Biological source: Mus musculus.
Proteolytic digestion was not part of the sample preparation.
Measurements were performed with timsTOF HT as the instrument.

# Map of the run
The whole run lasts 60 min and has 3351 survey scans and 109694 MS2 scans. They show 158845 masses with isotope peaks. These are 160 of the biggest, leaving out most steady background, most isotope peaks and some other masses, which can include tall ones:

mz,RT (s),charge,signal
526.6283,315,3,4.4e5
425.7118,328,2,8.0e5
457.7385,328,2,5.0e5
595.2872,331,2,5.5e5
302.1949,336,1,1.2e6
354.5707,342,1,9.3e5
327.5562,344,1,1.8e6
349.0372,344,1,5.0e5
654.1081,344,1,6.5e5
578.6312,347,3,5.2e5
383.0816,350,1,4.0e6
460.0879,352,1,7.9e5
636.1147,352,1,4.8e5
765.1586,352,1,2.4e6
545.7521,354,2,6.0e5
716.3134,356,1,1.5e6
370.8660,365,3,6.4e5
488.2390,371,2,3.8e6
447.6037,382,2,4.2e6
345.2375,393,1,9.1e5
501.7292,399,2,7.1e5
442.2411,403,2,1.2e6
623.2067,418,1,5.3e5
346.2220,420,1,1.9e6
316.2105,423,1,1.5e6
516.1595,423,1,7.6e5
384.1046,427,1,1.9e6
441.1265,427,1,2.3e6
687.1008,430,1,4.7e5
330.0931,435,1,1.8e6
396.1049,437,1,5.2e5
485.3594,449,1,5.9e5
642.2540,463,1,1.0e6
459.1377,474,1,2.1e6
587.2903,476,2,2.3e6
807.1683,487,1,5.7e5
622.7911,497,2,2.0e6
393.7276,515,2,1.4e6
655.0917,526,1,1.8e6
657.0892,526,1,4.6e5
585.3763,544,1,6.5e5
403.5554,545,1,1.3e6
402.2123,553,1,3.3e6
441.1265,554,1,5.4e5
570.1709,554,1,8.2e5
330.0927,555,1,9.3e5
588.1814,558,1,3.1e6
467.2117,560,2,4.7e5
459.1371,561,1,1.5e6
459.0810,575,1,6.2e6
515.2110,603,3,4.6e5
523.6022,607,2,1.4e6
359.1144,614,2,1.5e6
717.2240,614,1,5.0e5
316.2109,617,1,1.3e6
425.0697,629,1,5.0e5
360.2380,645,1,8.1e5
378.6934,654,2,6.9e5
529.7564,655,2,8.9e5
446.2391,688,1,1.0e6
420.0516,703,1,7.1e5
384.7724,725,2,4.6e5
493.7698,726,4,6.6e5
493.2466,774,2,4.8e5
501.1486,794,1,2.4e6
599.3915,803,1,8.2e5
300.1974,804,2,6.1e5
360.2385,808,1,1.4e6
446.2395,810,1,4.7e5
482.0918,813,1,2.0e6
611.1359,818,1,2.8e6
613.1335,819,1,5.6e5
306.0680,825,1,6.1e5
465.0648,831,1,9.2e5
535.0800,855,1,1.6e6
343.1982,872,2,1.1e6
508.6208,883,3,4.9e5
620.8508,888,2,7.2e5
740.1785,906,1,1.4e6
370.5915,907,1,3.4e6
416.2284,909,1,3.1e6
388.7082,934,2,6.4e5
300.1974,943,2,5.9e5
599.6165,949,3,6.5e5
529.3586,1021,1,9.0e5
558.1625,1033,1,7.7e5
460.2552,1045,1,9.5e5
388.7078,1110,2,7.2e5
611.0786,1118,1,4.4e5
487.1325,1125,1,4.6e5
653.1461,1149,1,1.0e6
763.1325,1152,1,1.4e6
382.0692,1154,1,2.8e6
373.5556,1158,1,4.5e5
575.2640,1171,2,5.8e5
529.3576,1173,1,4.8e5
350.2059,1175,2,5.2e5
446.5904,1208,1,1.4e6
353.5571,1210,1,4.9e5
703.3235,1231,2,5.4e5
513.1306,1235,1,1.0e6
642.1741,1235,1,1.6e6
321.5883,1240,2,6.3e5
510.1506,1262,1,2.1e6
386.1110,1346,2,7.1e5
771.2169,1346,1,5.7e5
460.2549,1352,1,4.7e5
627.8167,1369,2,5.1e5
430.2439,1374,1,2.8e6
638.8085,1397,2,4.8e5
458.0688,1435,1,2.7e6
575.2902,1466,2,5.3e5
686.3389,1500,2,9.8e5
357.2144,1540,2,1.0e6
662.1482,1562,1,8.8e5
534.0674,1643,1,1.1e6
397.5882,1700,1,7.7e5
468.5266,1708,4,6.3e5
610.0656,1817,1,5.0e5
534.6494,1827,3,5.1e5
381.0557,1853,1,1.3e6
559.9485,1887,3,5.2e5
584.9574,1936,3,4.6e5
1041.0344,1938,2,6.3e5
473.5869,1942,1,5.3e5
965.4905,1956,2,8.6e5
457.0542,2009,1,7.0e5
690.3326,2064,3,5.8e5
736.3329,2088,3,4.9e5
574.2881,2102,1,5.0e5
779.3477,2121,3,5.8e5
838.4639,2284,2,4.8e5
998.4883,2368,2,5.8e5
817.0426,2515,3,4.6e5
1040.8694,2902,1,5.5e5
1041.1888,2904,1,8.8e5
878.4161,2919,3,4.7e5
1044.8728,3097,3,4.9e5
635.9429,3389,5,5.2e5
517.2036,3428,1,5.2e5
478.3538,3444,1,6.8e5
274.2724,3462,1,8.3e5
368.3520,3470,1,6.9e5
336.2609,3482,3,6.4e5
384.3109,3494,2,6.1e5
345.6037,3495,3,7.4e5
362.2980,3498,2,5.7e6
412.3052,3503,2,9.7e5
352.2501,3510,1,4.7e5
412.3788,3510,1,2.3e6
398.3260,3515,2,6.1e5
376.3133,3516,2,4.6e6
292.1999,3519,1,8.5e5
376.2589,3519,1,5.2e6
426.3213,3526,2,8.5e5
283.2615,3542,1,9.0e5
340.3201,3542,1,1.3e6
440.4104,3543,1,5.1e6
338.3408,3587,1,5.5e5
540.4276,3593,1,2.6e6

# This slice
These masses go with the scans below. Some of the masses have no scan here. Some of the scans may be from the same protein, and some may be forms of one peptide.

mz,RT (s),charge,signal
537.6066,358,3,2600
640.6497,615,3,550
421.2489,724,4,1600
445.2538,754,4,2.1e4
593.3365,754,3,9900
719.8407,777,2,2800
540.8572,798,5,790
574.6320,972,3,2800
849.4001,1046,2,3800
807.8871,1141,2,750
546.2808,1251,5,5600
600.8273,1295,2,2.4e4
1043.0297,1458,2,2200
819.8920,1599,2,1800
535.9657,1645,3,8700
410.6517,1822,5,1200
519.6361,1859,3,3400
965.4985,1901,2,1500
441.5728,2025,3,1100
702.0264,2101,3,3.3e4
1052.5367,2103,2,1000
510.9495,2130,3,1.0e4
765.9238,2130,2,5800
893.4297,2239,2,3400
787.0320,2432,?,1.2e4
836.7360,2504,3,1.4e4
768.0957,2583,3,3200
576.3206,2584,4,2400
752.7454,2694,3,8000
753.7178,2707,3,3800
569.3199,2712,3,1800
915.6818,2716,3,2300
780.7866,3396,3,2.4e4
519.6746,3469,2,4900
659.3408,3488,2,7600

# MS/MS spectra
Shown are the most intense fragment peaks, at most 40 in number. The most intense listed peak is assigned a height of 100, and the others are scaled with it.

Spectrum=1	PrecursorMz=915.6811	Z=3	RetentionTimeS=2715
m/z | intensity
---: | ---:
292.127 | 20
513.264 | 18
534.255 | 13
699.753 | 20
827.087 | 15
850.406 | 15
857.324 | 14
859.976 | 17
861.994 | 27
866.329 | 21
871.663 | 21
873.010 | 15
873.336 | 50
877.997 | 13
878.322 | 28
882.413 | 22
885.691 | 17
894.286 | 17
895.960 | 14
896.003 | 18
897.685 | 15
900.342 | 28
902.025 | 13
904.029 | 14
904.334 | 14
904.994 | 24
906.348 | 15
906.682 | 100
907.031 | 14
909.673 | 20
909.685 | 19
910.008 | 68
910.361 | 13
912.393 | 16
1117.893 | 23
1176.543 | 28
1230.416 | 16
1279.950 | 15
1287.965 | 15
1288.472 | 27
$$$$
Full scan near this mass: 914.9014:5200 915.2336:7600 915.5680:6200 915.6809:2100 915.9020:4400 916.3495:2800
First choice: unassigned

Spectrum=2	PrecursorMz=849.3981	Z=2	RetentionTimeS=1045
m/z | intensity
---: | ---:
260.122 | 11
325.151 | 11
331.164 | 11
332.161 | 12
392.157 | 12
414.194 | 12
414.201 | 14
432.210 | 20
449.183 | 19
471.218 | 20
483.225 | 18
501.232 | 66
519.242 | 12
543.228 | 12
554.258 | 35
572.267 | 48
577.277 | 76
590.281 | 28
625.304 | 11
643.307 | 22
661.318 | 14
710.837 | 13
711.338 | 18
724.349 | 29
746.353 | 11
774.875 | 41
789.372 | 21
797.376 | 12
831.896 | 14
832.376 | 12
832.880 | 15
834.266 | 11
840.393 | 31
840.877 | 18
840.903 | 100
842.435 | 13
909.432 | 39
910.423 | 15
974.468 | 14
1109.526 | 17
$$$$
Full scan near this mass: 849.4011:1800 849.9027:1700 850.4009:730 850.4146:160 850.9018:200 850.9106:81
First choice: STAATSAAQNAFKGNQM (0.99)
Protein: Secretory carrier-associated membrane protein 1 (Scamp1, Q8K021)
Marked peaks:
260.122 b3
331.164 b4
392.157 y3
414.201 b5-18
432.210 b5
449.183 y4
501.232 b6-18
519.242 b6
572.267 b7-18
577.277 y5
590.281 b7
625.304 b13^2+
643.307 b8-18
661.318 b8
710.837 b15^2+
711.338 y14-17^2+
724.349 y6
746.353 y15-18^2+
774.875 b16^2+
789.372 b9
797.376 y16-17^2+
840.393 p-18^2+
840.877 p-17^2+
909.432 y8
974.468 b11

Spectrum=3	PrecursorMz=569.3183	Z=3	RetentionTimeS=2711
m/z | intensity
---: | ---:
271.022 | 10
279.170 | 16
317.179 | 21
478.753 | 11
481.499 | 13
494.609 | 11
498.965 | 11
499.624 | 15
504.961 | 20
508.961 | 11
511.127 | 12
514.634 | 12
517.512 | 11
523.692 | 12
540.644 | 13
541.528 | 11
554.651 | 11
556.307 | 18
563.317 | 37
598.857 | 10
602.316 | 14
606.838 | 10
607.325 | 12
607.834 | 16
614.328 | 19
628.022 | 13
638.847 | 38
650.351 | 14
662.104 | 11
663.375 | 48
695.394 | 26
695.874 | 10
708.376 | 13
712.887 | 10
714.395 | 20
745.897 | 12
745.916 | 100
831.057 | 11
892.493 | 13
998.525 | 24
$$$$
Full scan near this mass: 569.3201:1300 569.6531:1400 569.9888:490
First choice: SKTLGDLVREAEKIF (0.99)
Protein: Gag-Pol polyprotein (gag-pro-pol, G4V4Z1)
Marked peaks:
279.170 y2
317.179 b3
563.317 p-18^3+
602.316 b6
638.847 y11^2+
650.351 b12^2+
695.394 y12^2+
714.395 b13^2+
745.916 y13^2+
892.493 y7

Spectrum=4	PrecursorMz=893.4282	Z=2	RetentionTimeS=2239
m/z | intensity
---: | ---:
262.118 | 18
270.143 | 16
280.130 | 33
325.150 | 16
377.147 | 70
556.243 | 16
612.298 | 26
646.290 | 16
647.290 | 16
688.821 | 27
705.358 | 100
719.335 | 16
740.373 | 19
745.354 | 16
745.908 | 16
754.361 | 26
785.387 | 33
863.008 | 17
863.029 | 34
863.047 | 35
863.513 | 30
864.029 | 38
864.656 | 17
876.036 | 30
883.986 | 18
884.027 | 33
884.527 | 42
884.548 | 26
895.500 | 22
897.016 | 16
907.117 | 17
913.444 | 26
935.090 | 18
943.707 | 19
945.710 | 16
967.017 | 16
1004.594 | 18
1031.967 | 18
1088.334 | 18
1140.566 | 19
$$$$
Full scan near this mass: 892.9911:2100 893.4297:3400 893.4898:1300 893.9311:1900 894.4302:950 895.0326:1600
First choice: NFDPTANLQTKEFNF (0.99)
Protein: Importin subunit alpha-4 (Kpna3, O35344)
Marked peaks:
262.118 b2
280.130 y2
377.147 b3
556.243 y4
646.290 b6
705.358 y12^2+
745.354 b13-17^2+
754.361 y13-17^2+
785.387 y6
913.444 y7
1140.566 y9

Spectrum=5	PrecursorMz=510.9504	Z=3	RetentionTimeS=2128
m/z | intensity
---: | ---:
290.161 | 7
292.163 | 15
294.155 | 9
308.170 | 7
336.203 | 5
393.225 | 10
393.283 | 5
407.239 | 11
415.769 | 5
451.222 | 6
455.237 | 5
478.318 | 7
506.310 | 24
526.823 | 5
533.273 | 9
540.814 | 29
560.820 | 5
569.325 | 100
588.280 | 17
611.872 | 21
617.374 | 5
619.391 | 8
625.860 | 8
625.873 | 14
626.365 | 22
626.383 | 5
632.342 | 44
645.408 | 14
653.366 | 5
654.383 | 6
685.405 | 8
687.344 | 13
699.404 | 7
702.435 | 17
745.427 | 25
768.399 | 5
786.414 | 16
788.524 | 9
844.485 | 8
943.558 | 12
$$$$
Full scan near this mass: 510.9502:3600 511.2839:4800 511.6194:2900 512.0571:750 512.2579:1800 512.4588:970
First choice: GSYKPVIVVHGLFD (0.99)
Protein: Lysosomal thioesterase PPT2 (Ppt2, O35448)
Marked peaks:
294.155 int. VHG
308.170 int. HGL
336.203 int. VVH
393.225 int. VVHG
407.239 int. VHGL
451.222 y4
455.237 int. HGLF
533.273 b5
540.814 b10^2+
560.820 b11-17^2+
569.325 b11^2+
588.280 y5
625.860 b12^2+
632.342 b6
645.408 int. PVIVVH
687.344 y6
699.404 b13^2+
745.427 b7
768.399 y7-18
786.414 y7
844.485 b8
943.558 b9

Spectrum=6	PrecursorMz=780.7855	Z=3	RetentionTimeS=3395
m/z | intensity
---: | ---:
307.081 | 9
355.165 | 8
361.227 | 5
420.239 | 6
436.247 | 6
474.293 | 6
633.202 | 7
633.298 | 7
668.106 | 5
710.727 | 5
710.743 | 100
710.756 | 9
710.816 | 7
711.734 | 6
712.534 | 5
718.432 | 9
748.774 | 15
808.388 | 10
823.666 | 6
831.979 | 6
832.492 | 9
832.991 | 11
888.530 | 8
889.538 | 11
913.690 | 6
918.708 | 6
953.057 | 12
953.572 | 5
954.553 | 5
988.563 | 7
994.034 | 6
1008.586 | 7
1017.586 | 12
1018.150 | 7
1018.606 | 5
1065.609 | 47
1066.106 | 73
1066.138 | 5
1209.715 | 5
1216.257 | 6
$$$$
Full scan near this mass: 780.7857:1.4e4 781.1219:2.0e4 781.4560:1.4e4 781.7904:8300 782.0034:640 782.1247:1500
First choice: PLPGAELVQTPLQLYRYLLR (0.90)
Protein: LYR motif-containing protein 9 (Lyrm9, Q3UN90)
Marked peaks:
436.247 b5
710.743 y18^3+
718.432 y11^2+
831.979 y13^2+
888.530 y14^2+
953.057 y15^2+
988.563 y16^2+
1008.586 y17-17^2+
1065.609 y18^2+
1066.106 y18^2+ isotope

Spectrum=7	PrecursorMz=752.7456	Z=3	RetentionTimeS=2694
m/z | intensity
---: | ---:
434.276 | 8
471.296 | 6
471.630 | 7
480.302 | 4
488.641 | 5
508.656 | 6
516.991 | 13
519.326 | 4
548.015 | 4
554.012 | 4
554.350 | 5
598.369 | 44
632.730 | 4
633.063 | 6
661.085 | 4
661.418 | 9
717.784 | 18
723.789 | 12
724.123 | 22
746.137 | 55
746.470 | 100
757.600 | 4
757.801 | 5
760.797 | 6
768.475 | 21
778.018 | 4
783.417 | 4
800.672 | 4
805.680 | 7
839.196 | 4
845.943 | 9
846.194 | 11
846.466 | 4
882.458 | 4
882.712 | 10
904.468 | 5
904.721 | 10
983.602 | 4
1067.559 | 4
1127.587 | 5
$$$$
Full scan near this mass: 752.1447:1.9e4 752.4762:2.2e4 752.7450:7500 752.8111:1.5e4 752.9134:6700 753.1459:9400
First choice: FEQRAFPSYFSKGIPNVLR (0.60)
Protein: Cytochrome b-c1 complex subunit 8 (Uqcrq, Q9CQ69), if the peptide is right
Marked peaks:
598.369 y5
768.475 y7
983.602 y9

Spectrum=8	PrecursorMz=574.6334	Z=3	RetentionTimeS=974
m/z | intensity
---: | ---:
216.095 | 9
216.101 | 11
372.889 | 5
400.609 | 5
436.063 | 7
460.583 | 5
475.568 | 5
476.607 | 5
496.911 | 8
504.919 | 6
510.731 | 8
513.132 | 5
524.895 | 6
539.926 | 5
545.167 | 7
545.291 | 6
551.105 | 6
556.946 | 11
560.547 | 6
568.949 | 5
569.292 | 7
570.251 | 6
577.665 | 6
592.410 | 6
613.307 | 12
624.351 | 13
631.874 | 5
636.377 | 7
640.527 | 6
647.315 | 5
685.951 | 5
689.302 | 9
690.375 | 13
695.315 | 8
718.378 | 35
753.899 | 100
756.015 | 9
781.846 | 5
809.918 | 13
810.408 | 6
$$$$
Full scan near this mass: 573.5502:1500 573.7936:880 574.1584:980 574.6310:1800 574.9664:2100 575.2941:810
First choice: no peptide assigned

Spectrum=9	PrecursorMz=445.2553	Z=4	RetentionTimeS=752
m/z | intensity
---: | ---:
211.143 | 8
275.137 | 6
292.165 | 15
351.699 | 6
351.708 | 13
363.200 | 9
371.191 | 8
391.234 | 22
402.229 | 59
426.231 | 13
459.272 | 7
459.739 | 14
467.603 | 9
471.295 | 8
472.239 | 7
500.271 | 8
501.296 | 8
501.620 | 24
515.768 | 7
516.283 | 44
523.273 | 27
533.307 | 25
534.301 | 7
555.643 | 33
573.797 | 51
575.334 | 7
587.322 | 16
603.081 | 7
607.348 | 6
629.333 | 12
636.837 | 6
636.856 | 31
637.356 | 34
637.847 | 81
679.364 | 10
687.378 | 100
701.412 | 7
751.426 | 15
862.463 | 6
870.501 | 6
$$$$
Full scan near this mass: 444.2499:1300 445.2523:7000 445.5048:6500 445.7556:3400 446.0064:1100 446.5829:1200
First choice: IYKVKDLDNRGLSRT (0.99)
Protein: Dolichyl-diphosphooligosaccharide--protein glycosyltransferase subunit STT3A (Stt3a, P46978)
Marked peaks:
292.165 int. YK
363.200 y3
391.234 int. YKV
402.229 y7^2+
459.739 y8^2+
471.295 int. KVKD
472.239 int. KDLD
501.620 b13^3+
516.283 y9^2+
533.307 y5
555.643 y14^3+
573.797 y10^2+
629.333 y11-17^2+
637.847 y11^2+
687.378 y12^2+
751.426 y13^2+

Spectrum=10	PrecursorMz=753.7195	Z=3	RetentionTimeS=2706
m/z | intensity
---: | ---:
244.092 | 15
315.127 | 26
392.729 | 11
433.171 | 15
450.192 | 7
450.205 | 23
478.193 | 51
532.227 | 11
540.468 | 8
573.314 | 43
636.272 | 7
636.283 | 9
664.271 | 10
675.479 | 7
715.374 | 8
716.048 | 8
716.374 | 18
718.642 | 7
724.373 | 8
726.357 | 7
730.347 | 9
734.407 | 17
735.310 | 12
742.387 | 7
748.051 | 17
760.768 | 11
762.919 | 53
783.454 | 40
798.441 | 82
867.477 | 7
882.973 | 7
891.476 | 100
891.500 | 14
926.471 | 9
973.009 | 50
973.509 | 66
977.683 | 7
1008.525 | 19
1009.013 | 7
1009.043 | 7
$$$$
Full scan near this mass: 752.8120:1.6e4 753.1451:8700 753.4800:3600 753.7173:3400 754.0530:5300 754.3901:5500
First choice: GGEAYWAGGLHLYTPLPFRPG (0.90)
Protein: Sorting and assembly machinery component 50 homolog (Samm50, Q8BGH2)
Marked peaks:
244.092 b3
315.127 b4
478.193 b5
573.314 y5
664.271 b6
734.407 y13^2+
735.310 b7
762.919 y14^2+
783.454 y7
798.441 y15^2+
867.477 y8-17
891.476 y16^2+
973.009 y17^2+
973.509 y17^2+ isotope
1008.525 y18^2+

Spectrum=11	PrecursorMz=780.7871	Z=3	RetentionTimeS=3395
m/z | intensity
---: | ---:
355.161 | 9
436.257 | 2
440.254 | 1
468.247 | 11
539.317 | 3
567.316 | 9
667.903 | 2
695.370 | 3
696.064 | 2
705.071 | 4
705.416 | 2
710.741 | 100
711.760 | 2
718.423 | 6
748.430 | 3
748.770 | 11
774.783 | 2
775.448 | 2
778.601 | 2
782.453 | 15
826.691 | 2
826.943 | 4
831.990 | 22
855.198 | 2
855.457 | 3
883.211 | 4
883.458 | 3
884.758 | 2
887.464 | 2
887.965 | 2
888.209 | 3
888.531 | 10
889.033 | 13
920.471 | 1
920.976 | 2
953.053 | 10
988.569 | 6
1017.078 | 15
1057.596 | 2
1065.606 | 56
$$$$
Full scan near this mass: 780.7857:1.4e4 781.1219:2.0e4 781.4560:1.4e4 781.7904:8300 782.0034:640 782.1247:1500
Same precursor as scan 6 and at about the same time. Shared peaks include that scan's b5, y11^2+, y13^2+, y14^2+, y15^2+, y16^2+, y18^2+ and y18^3+.
First choice: PLPGAELVQTPLQLYRYLLR (0.90)
Protein: LYR motif-containing protein 9 (Lyrm9, Q3UN90)
Marked peaks:
355.161 int. PGAE
436.257 b5
468.247 int. PGAEL
567.316 int. PGAELV
667.903 y10^2+
710.741 y18^3+
718.423 y11^2+
748.430 y19^3+
774.783 p-18^3+
782.453 y12^2+
831.990 y13^2+
888.531 y14^2+
889.033 y14^2+ isotope
953.053 y15^2+
988.569 y16^2+
1017.078 y17^2+
1065.606 y18^2+

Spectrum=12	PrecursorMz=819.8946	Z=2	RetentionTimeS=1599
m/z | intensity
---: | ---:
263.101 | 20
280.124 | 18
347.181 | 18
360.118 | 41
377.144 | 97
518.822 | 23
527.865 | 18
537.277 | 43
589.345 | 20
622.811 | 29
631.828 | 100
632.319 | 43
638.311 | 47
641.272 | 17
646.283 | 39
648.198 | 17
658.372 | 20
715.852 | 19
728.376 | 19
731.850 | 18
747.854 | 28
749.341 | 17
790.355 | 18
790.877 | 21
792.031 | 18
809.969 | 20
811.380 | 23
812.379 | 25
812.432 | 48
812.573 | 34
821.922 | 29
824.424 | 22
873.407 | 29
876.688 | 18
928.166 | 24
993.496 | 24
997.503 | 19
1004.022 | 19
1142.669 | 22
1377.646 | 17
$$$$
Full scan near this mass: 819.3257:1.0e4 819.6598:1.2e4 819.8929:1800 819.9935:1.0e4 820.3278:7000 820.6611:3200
Relative to scan 4, this peptide measures about 147.07 Da lighter. Shared peaks include that scan's b3 and b6. Moved by the same mass, divided by the ion's charge: scan 4's y6 to 638.311 (y5 here), y9 to 993.496 (y8 here), y12^2+ to 631.828 (y11^2+ here).
First choice: NFDPTANLQTKEFN (0.99)
Protein: Importin subunit alpha-4 (Kpna3, O35344)
Marked peaks:
263.101 y2-17
280.124 y2
360.118 b3-17
377.144 b3
537.277 y4
622.811 y11-18^2+
631.828 y11^2+
638.311 y5
646.283 b6
749.341 y6-17
811.380 p-17^2+
873.407 b8
993.496 y8
1377.646 y12

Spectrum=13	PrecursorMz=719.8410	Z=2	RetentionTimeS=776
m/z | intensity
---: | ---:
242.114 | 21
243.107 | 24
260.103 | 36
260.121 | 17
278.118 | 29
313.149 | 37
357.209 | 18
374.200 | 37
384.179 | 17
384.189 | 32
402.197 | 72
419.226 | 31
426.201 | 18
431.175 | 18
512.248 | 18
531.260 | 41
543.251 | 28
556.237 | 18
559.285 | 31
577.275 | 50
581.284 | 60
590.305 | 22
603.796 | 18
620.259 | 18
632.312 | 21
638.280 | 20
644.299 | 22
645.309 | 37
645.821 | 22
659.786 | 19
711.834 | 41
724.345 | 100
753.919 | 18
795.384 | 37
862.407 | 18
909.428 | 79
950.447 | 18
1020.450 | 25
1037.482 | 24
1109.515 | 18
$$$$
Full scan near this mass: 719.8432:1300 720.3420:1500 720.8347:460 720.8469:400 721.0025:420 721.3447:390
Compared with scan 2, this peptide measures about 259.11 Da lighter. Recurring here: that scan's y5, y6 and y8. Moved by the same mass, divided by the ion's charge: scan 2's b6 to 260.121 (b3 here), b8 to 402.197 (b5 here), b15^2+ to 581.284 (b12^2+ here), b16^2+ to 645.309 (b13^2+ here).
First choice: ATSAAQNAFKGNQM (0.99)
Protein: Secretory carrier-associated membrane protein 1 (Scamp1, Q8K021)
Marked peaks:
242.114 b3-18
243.107 int. QN
260.121 b3
278.118 y2
313.149 b4-18
384.189 b5-18
402.197 b5
512.248 b6-18
577.275 y5
581.284 b12^2+
644.299 b7
645.309 b13^2+
724.345 y6
795.384 y7
862.407 b9
909.428 y8
1020.450 y9-17
1037.482 y9

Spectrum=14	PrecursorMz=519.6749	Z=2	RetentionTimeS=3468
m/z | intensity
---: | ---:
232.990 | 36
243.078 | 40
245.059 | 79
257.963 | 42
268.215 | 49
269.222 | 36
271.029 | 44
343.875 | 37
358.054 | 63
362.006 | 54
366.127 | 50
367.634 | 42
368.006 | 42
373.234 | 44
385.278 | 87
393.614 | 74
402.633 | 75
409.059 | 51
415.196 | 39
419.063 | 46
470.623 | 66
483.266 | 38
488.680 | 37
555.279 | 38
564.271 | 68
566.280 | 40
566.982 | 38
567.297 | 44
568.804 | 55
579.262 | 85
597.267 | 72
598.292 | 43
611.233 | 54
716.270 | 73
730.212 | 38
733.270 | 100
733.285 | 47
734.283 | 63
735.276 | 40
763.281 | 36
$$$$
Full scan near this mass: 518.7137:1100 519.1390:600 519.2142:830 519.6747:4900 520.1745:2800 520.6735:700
First choice: unassigned

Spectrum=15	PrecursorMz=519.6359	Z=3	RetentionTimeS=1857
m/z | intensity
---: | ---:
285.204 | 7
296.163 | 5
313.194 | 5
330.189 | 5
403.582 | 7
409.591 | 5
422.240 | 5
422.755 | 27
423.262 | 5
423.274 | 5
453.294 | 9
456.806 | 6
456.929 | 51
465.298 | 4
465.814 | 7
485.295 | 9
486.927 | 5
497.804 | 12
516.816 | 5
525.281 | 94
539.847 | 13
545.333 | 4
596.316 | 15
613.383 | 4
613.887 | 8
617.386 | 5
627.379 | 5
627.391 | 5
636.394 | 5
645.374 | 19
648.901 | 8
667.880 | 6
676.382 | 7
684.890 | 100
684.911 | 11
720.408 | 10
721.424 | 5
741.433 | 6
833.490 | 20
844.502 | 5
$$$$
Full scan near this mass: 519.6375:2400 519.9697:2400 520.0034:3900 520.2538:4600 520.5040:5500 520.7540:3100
First choice: RGVPDAKIRIFDLG (0.99)
Protein: Large ribosomal subunit protein uL16-like (Rpl10l, P86048) (or a close relative)
Marked peaks:
285.204 a3
313.194 b3
516.816 y9^2+
525.281 b5
545.333 b10-17^2+
596.316 b6
627.379 b11^2+
676.382 b12-17^2+
684.890 b12^2+
720.408 y6
741.433 b13^2+
833.490 y7

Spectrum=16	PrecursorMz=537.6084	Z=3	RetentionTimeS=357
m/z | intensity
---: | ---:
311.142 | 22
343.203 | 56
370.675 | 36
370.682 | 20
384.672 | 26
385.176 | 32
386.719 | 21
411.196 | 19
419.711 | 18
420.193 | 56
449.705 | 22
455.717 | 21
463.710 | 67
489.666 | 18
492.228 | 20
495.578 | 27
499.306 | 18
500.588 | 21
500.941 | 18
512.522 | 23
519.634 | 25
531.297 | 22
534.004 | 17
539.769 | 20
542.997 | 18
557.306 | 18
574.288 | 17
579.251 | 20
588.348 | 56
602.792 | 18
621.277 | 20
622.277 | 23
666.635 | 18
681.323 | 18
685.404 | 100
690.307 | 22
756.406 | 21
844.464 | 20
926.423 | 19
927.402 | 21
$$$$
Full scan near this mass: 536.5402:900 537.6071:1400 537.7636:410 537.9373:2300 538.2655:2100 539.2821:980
First choice: (-17.03)-QSHREFASPGQQKK (0.90)
Protein: Voltage-gated monoatomic cation channel TMEM109 (Tmem109, Q3UBX0)
Marked peaks:
311.142 b5^2+
343.203 y6^2+
384.672 b6^2+
386.719 y7^2+
411.196 b7-18^2+
420.193 b7^2+
463.710 b8^2+
492.228 b4
588.348 y5
621.277 b5
685.404 y6
926.423 b8

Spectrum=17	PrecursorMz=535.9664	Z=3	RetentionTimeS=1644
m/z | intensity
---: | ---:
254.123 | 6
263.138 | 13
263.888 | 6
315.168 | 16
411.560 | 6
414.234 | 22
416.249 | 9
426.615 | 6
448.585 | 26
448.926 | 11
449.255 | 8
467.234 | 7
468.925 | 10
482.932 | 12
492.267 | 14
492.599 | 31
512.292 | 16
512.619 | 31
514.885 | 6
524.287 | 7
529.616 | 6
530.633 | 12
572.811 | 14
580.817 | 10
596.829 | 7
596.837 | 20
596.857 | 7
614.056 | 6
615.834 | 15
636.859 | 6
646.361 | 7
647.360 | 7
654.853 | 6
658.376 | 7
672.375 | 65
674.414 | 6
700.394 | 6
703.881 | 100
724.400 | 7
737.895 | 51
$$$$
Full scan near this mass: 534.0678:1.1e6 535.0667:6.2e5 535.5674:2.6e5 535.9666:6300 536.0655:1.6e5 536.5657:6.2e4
First choice: AKDVKFGADARALML (0.99)
Protein: 60 kDa heat shock protein, mitochondrial (Hspd1, P63038)
Marked peaks:
263.138 y2
315.168 b3
414.234 b4
596.829 y11^2+
615.834 b12^2+
646.361 y12^2+
672.375 b13^2+
703.881 y13^2+
737.895 b14^2+

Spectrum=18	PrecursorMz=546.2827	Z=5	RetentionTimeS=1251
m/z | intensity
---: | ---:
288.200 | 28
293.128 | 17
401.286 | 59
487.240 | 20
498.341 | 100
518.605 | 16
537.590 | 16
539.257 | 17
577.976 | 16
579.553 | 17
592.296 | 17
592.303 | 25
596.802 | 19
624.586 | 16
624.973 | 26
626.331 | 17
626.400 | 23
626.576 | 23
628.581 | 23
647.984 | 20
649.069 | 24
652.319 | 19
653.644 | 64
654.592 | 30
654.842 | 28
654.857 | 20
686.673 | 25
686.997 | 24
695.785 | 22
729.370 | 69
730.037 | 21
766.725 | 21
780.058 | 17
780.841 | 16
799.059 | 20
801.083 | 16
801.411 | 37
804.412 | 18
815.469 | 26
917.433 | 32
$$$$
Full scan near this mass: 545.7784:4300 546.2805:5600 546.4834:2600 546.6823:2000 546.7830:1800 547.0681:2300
First choice: (+42.01)-ANVSKKVSWSGRDRDDEEGAPLLR (0.90)
Protein: H(+)/Cl(-) exchange transporter 7 (Clcn7, O70496)
Marked peaks:
288.200 y2
401.286 y3
487.240 int. WSGR
498.341 y4
626.400 y6
653.644 y17^3+
686.673 y18^3+
729.370 b13^2+
801.083 y21^3+
801.411 y21^3+ isotope

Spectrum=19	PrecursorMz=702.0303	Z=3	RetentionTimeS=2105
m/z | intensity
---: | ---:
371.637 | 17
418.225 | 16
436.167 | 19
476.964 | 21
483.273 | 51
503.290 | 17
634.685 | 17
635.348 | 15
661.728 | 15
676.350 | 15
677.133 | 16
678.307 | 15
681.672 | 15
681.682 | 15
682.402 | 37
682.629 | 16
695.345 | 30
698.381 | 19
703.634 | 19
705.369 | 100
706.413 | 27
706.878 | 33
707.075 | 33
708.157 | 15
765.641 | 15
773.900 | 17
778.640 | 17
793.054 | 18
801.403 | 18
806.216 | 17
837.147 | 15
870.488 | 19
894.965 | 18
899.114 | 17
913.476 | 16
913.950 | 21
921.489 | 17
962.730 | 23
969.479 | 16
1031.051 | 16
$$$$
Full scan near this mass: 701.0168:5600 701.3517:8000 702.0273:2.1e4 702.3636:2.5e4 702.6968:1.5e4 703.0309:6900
First choice: SDLELHPPSYPWSHRGLL (0.90)
Protein: Cytochrome c1, heme protein, mitochondrial (Cyc1, Q9D0M3)
Marked peaks:
483.273 y8^2+
682.402 y6
695.345 b6
705.369 y12^2+
773.900 y13^2+
894.965 y15^2+

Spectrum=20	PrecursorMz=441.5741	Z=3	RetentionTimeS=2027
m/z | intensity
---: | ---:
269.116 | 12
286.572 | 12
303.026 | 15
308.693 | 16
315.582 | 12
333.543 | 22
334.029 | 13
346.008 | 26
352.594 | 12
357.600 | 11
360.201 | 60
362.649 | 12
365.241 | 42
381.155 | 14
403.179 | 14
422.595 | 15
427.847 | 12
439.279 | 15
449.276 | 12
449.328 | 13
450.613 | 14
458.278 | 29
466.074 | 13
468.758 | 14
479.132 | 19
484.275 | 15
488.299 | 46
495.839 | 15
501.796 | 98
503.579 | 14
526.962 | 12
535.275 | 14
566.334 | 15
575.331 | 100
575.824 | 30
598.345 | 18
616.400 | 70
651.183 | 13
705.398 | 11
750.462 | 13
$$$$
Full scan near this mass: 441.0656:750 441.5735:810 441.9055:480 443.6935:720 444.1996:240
First choice: (+42.01)-MFSWLKKGGAR (0.99)
Protein: EH domain-containing protein 2 (Ehd2, Q8BH64)
Marked peaks:
308.693 y6^2+
360.201 y4
365.241 y7^2+
458.278 y8^2+
488.299 y5
501.796 y9^2+
566.334 y10-18^2+
575.331 y10^2+
616.400 y6

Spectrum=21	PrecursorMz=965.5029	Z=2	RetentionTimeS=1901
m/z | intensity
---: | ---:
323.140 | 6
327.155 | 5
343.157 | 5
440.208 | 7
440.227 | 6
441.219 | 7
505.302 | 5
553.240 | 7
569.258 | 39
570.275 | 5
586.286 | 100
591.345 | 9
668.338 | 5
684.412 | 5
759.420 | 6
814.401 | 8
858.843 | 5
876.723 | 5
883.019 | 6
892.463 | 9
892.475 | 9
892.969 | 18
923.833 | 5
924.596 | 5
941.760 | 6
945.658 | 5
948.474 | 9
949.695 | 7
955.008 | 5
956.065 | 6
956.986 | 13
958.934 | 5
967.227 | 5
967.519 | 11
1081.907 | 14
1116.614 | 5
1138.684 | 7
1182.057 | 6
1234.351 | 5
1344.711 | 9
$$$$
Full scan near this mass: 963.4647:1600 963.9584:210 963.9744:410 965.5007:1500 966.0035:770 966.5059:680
First choice: unknown

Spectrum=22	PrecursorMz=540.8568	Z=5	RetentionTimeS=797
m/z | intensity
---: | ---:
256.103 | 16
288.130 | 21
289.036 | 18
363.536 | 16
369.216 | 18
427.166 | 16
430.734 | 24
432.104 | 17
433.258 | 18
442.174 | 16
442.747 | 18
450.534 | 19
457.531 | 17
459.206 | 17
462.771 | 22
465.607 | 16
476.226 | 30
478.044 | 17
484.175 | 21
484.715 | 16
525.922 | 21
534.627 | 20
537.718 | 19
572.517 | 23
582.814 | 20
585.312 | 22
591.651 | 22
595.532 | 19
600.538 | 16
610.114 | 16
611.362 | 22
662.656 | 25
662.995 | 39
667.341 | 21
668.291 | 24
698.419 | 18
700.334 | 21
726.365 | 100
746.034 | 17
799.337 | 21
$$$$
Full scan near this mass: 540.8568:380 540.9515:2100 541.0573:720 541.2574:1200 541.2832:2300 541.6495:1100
First choice: TWGNQEFEQSKRKNPAMYENDK (0.60)
Protein: Cytochrome b-c1 complex subunit 8 (Uqcrq, Q9CQ69), if the peptide is right
Marked peaks:
288.130 b2
427.166 y7-17^2+
442.174 b4-17
459.206 b4
668.291 y5
799.337 y6

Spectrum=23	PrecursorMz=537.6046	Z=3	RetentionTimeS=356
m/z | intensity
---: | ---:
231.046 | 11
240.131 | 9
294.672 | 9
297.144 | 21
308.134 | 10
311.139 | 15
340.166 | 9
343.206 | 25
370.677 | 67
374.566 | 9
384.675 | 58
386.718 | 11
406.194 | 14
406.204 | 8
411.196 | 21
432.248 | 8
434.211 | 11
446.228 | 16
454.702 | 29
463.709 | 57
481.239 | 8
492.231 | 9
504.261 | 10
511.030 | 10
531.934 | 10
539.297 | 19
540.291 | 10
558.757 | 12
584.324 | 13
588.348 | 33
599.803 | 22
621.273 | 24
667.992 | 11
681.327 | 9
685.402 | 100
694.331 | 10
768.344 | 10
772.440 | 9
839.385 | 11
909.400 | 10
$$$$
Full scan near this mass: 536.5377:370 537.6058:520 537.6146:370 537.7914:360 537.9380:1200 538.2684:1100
The same precursor as scan 16 and at about the same time. Recurring here: that scan's b5, b5^2+, b6^2+, b8^2+, y5, y6, y6^2+ and y7^2+.
First choice: (-17.03)-QSHREFASPGQQKK (0.90)
Protein: Voltage-gated monoatomic cation channel TMEM109 (Tmem109, Q3UBX0)
Marked peaks:
294.672 y5^2+
308.134 a3
311.139 b5^2+
343.206 y6^2+
384.675 b6^2+
386.718 y7^2+
411.196 b7-18^2+
454.702 b8-18^2+
463.709 b8^2+
492.231 b4
531.934 p-17^3+
539.297 int. PGQQK
588.348 y5
621.273 b5
685.402 y6
768.344 b6
772.440 y7
839.385 b7
909.400 b8-17

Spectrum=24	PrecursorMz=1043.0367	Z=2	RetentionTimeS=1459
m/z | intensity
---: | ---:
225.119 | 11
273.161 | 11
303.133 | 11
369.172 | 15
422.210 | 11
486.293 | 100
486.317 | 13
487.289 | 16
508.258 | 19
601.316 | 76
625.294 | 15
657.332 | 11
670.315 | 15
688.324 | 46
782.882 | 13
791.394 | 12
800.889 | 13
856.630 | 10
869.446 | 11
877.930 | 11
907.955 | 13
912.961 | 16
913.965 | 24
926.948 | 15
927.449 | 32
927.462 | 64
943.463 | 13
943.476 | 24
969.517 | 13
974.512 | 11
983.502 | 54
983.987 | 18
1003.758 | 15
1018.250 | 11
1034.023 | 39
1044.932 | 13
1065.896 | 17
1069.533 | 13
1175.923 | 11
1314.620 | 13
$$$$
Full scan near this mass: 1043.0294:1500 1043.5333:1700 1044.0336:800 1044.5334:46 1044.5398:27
First choice: SLAGSSGGAPASGSRAAVDPGVLT (0.90)
Protein: Beta-1,3-N-acetylglucosaminyltransferase lunatic fringe (Lfng, O09010)
Marked peaks:
486.293 y5
601.316 y6
670.315 b9-18
688.324 b9
791.394 b19-18^2+
926.948 b22^2+
927.449 b22^2+ isotope
943.463 b12
974.512 b23-18^2+
983.502 b23^2+
1034.023 p-18^2+
1314.620 b16

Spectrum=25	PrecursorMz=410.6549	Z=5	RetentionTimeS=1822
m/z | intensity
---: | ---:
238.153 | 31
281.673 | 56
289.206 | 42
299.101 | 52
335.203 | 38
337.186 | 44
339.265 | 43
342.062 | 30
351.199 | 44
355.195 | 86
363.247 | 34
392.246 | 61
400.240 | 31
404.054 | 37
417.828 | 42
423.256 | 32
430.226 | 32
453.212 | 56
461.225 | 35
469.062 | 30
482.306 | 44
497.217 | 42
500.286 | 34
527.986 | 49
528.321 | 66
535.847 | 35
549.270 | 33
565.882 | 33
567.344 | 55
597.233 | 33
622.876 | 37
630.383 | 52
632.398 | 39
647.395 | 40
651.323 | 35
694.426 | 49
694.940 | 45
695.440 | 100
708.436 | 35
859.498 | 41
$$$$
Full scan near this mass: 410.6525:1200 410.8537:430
First choice: PAVSLPPKENALFKRILR (0.60)
Protein: N-alpha-acetyltransferase 15, NatA auxiliary subunit (Naa15, Q80UM3), if the peptide is right
Marked peaks:
337.186 b4-18
355.195 b4
527.986 y13^3+
528.321 y13^3+ isotope
630.383 y10^2+
694.426 y11^2+

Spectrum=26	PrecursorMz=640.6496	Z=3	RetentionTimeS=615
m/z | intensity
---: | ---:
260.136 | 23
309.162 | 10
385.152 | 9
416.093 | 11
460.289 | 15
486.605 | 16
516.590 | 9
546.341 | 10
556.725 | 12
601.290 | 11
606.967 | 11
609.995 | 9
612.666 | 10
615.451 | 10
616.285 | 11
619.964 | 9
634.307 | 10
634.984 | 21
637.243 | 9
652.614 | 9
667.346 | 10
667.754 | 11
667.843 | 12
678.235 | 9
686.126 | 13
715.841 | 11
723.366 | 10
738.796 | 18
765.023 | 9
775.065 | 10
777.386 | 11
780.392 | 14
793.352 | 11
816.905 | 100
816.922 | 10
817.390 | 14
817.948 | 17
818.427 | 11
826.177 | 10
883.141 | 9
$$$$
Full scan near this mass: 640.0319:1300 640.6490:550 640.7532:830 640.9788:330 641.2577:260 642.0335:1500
First choice: TWGNQEFEQSKRKNPA (0.60)
Protein: Cytochrome b-c1 complex subunit 8 (Uqcrq, Q9CQ69), if the peptide is right
Marked peaks:
260.136 a2
606.967 y15^3+
634.984 p-17^3+
667.346 y11^2+
667.843 y11^2+ isotope
816.905 y14^2+

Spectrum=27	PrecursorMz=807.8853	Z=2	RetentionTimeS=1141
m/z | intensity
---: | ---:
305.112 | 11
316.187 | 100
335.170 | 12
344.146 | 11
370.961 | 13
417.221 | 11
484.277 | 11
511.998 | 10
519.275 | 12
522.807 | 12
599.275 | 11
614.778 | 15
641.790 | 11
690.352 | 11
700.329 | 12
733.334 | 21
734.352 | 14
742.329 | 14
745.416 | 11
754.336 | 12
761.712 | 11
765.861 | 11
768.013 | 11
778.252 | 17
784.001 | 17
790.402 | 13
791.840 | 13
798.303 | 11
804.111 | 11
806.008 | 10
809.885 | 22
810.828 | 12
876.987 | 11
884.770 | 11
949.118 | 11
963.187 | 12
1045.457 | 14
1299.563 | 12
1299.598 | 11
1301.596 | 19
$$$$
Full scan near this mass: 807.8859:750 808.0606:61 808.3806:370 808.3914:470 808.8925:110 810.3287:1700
First choice: RQLASEEDDSPAPSL (0.90)
Protein: Conserved oligomeric Golgi complex subunit 1 (Cog1, Q9Z160)
Marked peaks:
316.187 y3
484.277 y5
614.778 b11^2+
641.790 b12-17^2+
733.334 b14-18^2+
742.329 b14^2+
1299.598 b12

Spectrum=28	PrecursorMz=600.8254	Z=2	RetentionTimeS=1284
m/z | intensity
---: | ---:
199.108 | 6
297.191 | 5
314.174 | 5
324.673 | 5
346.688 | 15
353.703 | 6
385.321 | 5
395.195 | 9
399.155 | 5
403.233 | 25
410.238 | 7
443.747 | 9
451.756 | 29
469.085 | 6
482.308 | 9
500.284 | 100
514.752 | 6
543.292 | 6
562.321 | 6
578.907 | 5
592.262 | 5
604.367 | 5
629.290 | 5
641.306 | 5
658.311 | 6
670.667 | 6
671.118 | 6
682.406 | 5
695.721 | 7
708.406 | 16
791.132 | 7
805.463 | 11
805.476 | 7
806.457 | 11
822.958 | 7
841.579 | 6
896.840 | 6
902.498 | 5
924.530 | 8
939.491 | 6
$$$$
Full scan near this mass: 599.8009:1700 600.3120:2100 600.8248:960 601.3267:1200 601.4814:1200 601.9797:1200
First choice: unidentified

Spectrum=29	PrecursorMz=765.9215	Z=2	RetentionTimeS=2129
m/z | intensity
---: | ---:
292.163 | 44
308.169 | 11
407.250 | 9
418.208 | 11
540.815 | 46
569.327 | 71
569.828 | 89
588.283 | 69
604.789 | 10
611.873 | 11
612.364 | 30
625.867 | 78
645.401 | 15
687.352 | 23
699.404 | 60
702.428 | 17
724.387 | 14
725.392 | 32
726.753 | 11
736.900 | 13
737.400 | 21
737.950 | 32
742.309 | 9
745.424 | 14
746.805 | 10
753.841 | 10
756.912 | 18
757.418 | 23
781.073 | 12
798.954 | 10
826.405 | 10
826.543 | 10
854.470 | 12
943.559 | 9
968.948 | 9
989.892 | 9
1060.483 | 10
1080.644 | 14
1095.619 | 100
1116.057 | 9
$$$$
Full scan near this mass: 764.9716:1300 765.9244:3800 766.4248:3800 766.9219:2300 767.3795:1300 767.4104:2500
Same neutral mass as scan 5, at another charge and at about the same time. Recurring here: scan 5's b7, b9, b10^2+, b11^2+, b12^2+, b13^2+, y5 and y6.
First choice: GSYKPVIVVHGLFD (0.99)
Protein: Lysosomal thioesterase PPT2 (Ppt2, O35448)
Marked peaks:
418.208 b4-18
540.815 b10^2+
569.327 b11^2+
569.828 b11^2+ isotope
588.283 y5
612.364 y11^2+
625.867 b12^2+
687.352 y6
699.404 b13^2+
737.400 y13^2+
745.424 b7
756.912 p-18^2+
757.418 p-17^2+
943.559 b9
1095.619 y10

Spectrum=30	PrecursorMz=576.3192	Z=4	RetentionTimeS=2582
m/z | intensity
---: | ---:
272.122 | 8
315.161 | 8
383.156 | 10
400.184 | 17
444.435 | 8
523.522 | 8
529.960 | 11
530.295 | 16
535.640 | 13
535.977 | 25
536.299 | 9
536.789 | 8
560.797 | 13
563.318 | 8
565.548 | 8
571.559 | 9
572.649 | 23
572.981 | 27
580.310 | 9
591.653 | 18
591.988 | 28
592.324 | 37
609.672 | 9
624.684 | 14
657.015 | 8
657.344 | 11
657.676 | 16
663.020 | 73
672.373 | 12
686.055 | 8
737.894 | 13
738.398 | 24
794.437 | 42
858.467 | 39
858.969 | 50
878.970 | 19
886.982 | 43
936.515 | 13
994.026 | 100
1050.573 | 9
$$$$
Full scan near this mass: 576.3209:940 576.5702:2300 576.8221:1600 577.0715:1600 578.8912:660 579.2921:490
Compared with scan 17, the neutral mass is about 696.37 Da heavier. The peaks in common include scan 17's b3, b13^2+ and b14^2+.
First choice: AKDVKFGADARALMLQGVDLLA (0.99)
Protein: 60 kDa heat shock protein, mitochondrial (Hspd1, P63038)
Marked peaks:
272.122 int. GVD
315.161 b3
400.184 int. QGVD
529.960 b15^3+
530.295 b15^3+ isotope
572.649 b16^3+
572.981 b16^3+ isotope
580.310 b11^2+
591.653 b17^3+
591.988 b17^3+ isotope
592.324 b17^3+ 2nd isotope
624.684 b18^3+
663.020 b19^3+
672.373 b13^2+
737.894 b14^2+
738.398 b21^3+
794.437 b15^2+
858.467 b16^2+
858.969 b16^2+ isotope
886.982 b17^2+
936.515 b18^2+
994.026 b19^2+
1050.573 b20^2+

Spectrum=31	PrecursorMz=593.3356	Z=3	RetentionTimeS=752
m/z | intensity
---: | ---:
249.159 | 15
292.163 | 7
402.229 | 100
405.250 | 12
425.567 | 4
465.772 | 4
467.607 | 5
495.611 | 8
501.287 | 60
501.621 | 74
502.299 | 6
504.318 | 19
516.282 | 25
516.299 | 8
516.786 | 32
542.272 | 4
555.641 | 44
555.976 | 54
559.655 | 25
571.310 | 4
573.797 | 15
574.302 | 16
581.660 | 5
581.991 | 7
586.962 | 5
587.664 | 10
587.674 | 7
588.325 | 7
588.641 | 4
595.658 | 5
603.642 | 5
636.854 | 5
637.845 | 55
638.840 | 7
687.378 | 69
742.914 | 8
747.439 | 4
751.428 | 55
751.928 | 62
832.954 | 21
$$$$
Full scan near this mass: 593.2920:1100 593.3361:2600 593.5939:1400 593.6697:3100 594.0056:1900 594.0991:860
Same neutral mass as scan 9, in a different charge state and at about the same time. Shared peaks include that scan's y7^2+, y9^2+, y10^2+, y11^2+, y12^2+, y13^2+ and y14^3+.
First choice: IYKVKDLDNRGLSRT (0.99)
Protein: Dolichyl-diphosphooligosaccharide--protein glycosyltransferase subunit STT3A (Stt3a, P46978)
Marked peaks:
249.159 a2
402.229 y7^2+
405.250 b3
501.287 y13^3+
501.621 y13^3+ isotope
504.318 b4
516.282 y9^2+
516.786 y9^2+ isotope
555.641 y14^3+
555.976 y14^3+ isotope
573.797 y10^2+
574.302 y10^2+ isotope
587.664 p-17^3+
637.845 y11^2+
687.378 y12^2+
742.914 b13-18^2+
747.439 b6
751.428 y13^2+
751.928 b13^2+
832.954 y14^2+

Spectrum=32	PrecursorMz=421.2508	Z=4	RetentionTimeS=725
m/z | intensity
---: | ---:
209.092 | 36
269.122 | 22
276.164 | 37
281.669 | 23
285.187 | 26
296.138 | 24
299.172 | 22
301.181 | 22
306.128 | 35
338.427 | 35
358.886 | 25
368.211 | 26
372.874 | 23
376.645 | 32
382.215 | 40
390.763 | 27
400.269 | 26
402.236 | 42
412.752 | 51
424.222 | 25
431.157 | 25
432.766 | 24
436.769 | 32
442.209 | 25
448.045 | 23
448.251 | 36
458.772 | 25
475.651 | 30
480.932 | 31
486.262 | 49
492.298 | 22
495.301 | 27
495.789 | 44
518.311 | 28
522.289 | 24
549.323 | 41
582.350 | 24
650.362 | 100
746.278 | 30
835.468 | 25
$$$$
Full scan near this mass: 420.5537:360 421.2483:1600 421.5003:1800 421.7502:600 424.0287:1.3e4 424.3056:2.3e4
First choice: GVKYVTKAGKFQVRT (0.90)
Protein: AP-3 complex subunit mu-1 (Ap3m1, Q9JKC8)
Marked peaks:
276.164 y2
285.187 b3
448.251 b4
486.262 y4-17
650.362 y5
835.468 y7

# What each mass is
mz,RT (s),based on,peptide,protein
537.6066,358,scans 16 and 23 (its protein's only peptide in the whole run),(-17.03)-QSHREFASPGQQKK,Tmem109 (rests on one peptide)
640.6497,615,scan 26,TWGNQEFEQSKRKNPA (uncertain),"Uqcrq, if the peptide is right"
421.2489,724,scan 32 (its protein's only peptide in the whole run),GVKYVTKAGKFQVRT,Ap3m1 (rests on one peptide)
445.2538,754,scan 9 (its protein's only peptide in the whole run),IYKVKDLDNRGLSRT,Stt3a (rests on one peptide)
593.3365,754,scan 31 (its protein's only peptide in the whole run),IYKVKDLDNRGLSRT,Stt3a (rests on one peptide)
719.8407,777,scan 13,ATSAAQNAFKGNQM,Scamp1
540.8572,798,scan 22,TWGNQEFEQSKRKNPAMYENDK (uncertain),"Uqcrq, if the peptide is right"
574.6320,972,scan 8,unknown,-
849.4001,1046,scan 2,STAATSAAQNAFKGNQM,Scamp1
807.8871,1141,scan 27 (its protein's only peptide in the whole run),RQLASEEDDSPAPSL,Cog1 (rests on one peptide)
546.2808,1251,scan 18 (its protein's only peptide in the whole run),(+42.01)-ANVSKKVSWSGRDRDDEEGAPLLR,Clcn7 (rests on one peptide)
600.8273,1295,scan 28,unknown,-
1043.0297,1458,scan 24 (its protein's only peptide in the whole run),SLAGSSGGAPASGSRAAVDPGVLT,Lfng (rests on one peptide)
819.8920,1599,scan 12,NFDPTANLQTKEFN,Kpna3
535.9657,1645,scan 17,AKDVKFGADARALML,Hspd1
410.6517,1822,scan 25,PAVSLPPKENALFKRILR (uncertain),"Naa15, if the peptide is right"
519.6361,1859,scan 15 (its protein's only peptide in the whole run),RGVPDAKIRIFDLG,Rpl10l (or a close relative) (rests on one peptide)
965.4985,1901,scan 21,unknown,-
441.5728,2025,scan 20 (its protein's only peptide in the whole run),(+42.01)-MFSWLKKGGAR,Ehd2 (rests on one peptide)
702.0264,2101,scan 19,SDLELHPPSYPWSHRGLL,Cyc1
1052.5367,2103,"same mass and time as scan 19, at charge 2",SDLELHPPSYPWSHRGLL,Cyc1
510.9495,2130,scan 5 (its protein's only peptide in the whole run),GSYKPVIVVHGLFD,Ppt2 (rests on one peptide)
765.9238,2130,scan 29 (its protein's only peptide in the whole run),GSYKPVIVVHGLFD,Ppt2 (rests on one peptide)
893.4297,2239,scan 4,NFDPTANLQTKEFNF,Kpna3
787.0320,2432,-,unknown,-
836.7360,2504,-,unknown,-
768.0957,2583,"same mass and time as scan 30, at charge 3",AKDVKFGADARALMLQGVDLLA,Hspd1
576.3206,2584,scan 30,AKDVKFGADARALMLQGVDLLA,Hspd1
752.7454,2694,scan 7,FEQRAFPSYFSKGIPNVLR (uncertain),"Uqcrq, if the peptide is right"
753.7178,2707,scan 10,GGEAYWAGGLHLYTPLPFRPG,Samm50
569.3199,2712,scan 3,SKTLGDLVREAEKIF,gag-pro-pol
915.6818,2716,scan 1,unknown,-
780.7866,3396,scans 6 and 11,PLPGAELVQTPLQLYRYLLR,Lyrm9
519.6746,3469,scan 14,unknown,-
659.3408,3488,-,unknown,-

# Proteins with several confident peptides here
- Scans 2 and 13: 2 peptides of Secretory carrier-associated membrane protein 1 (Scamp1, Q8K021). These scans cover residues 322-338 of its 338 residues.
- Scans 4 and 12: 2 peptides of Importin subunit alpha-4 (Kpna3, O35344). These scans cover residues 507-521 of its 521 residues.
- Scans 17 and 30: 2 peptides of 60 kDa heat shock protein, mitochondrial (Hspd1, P63038). These scans cover residues 27-48 of its 573 residues.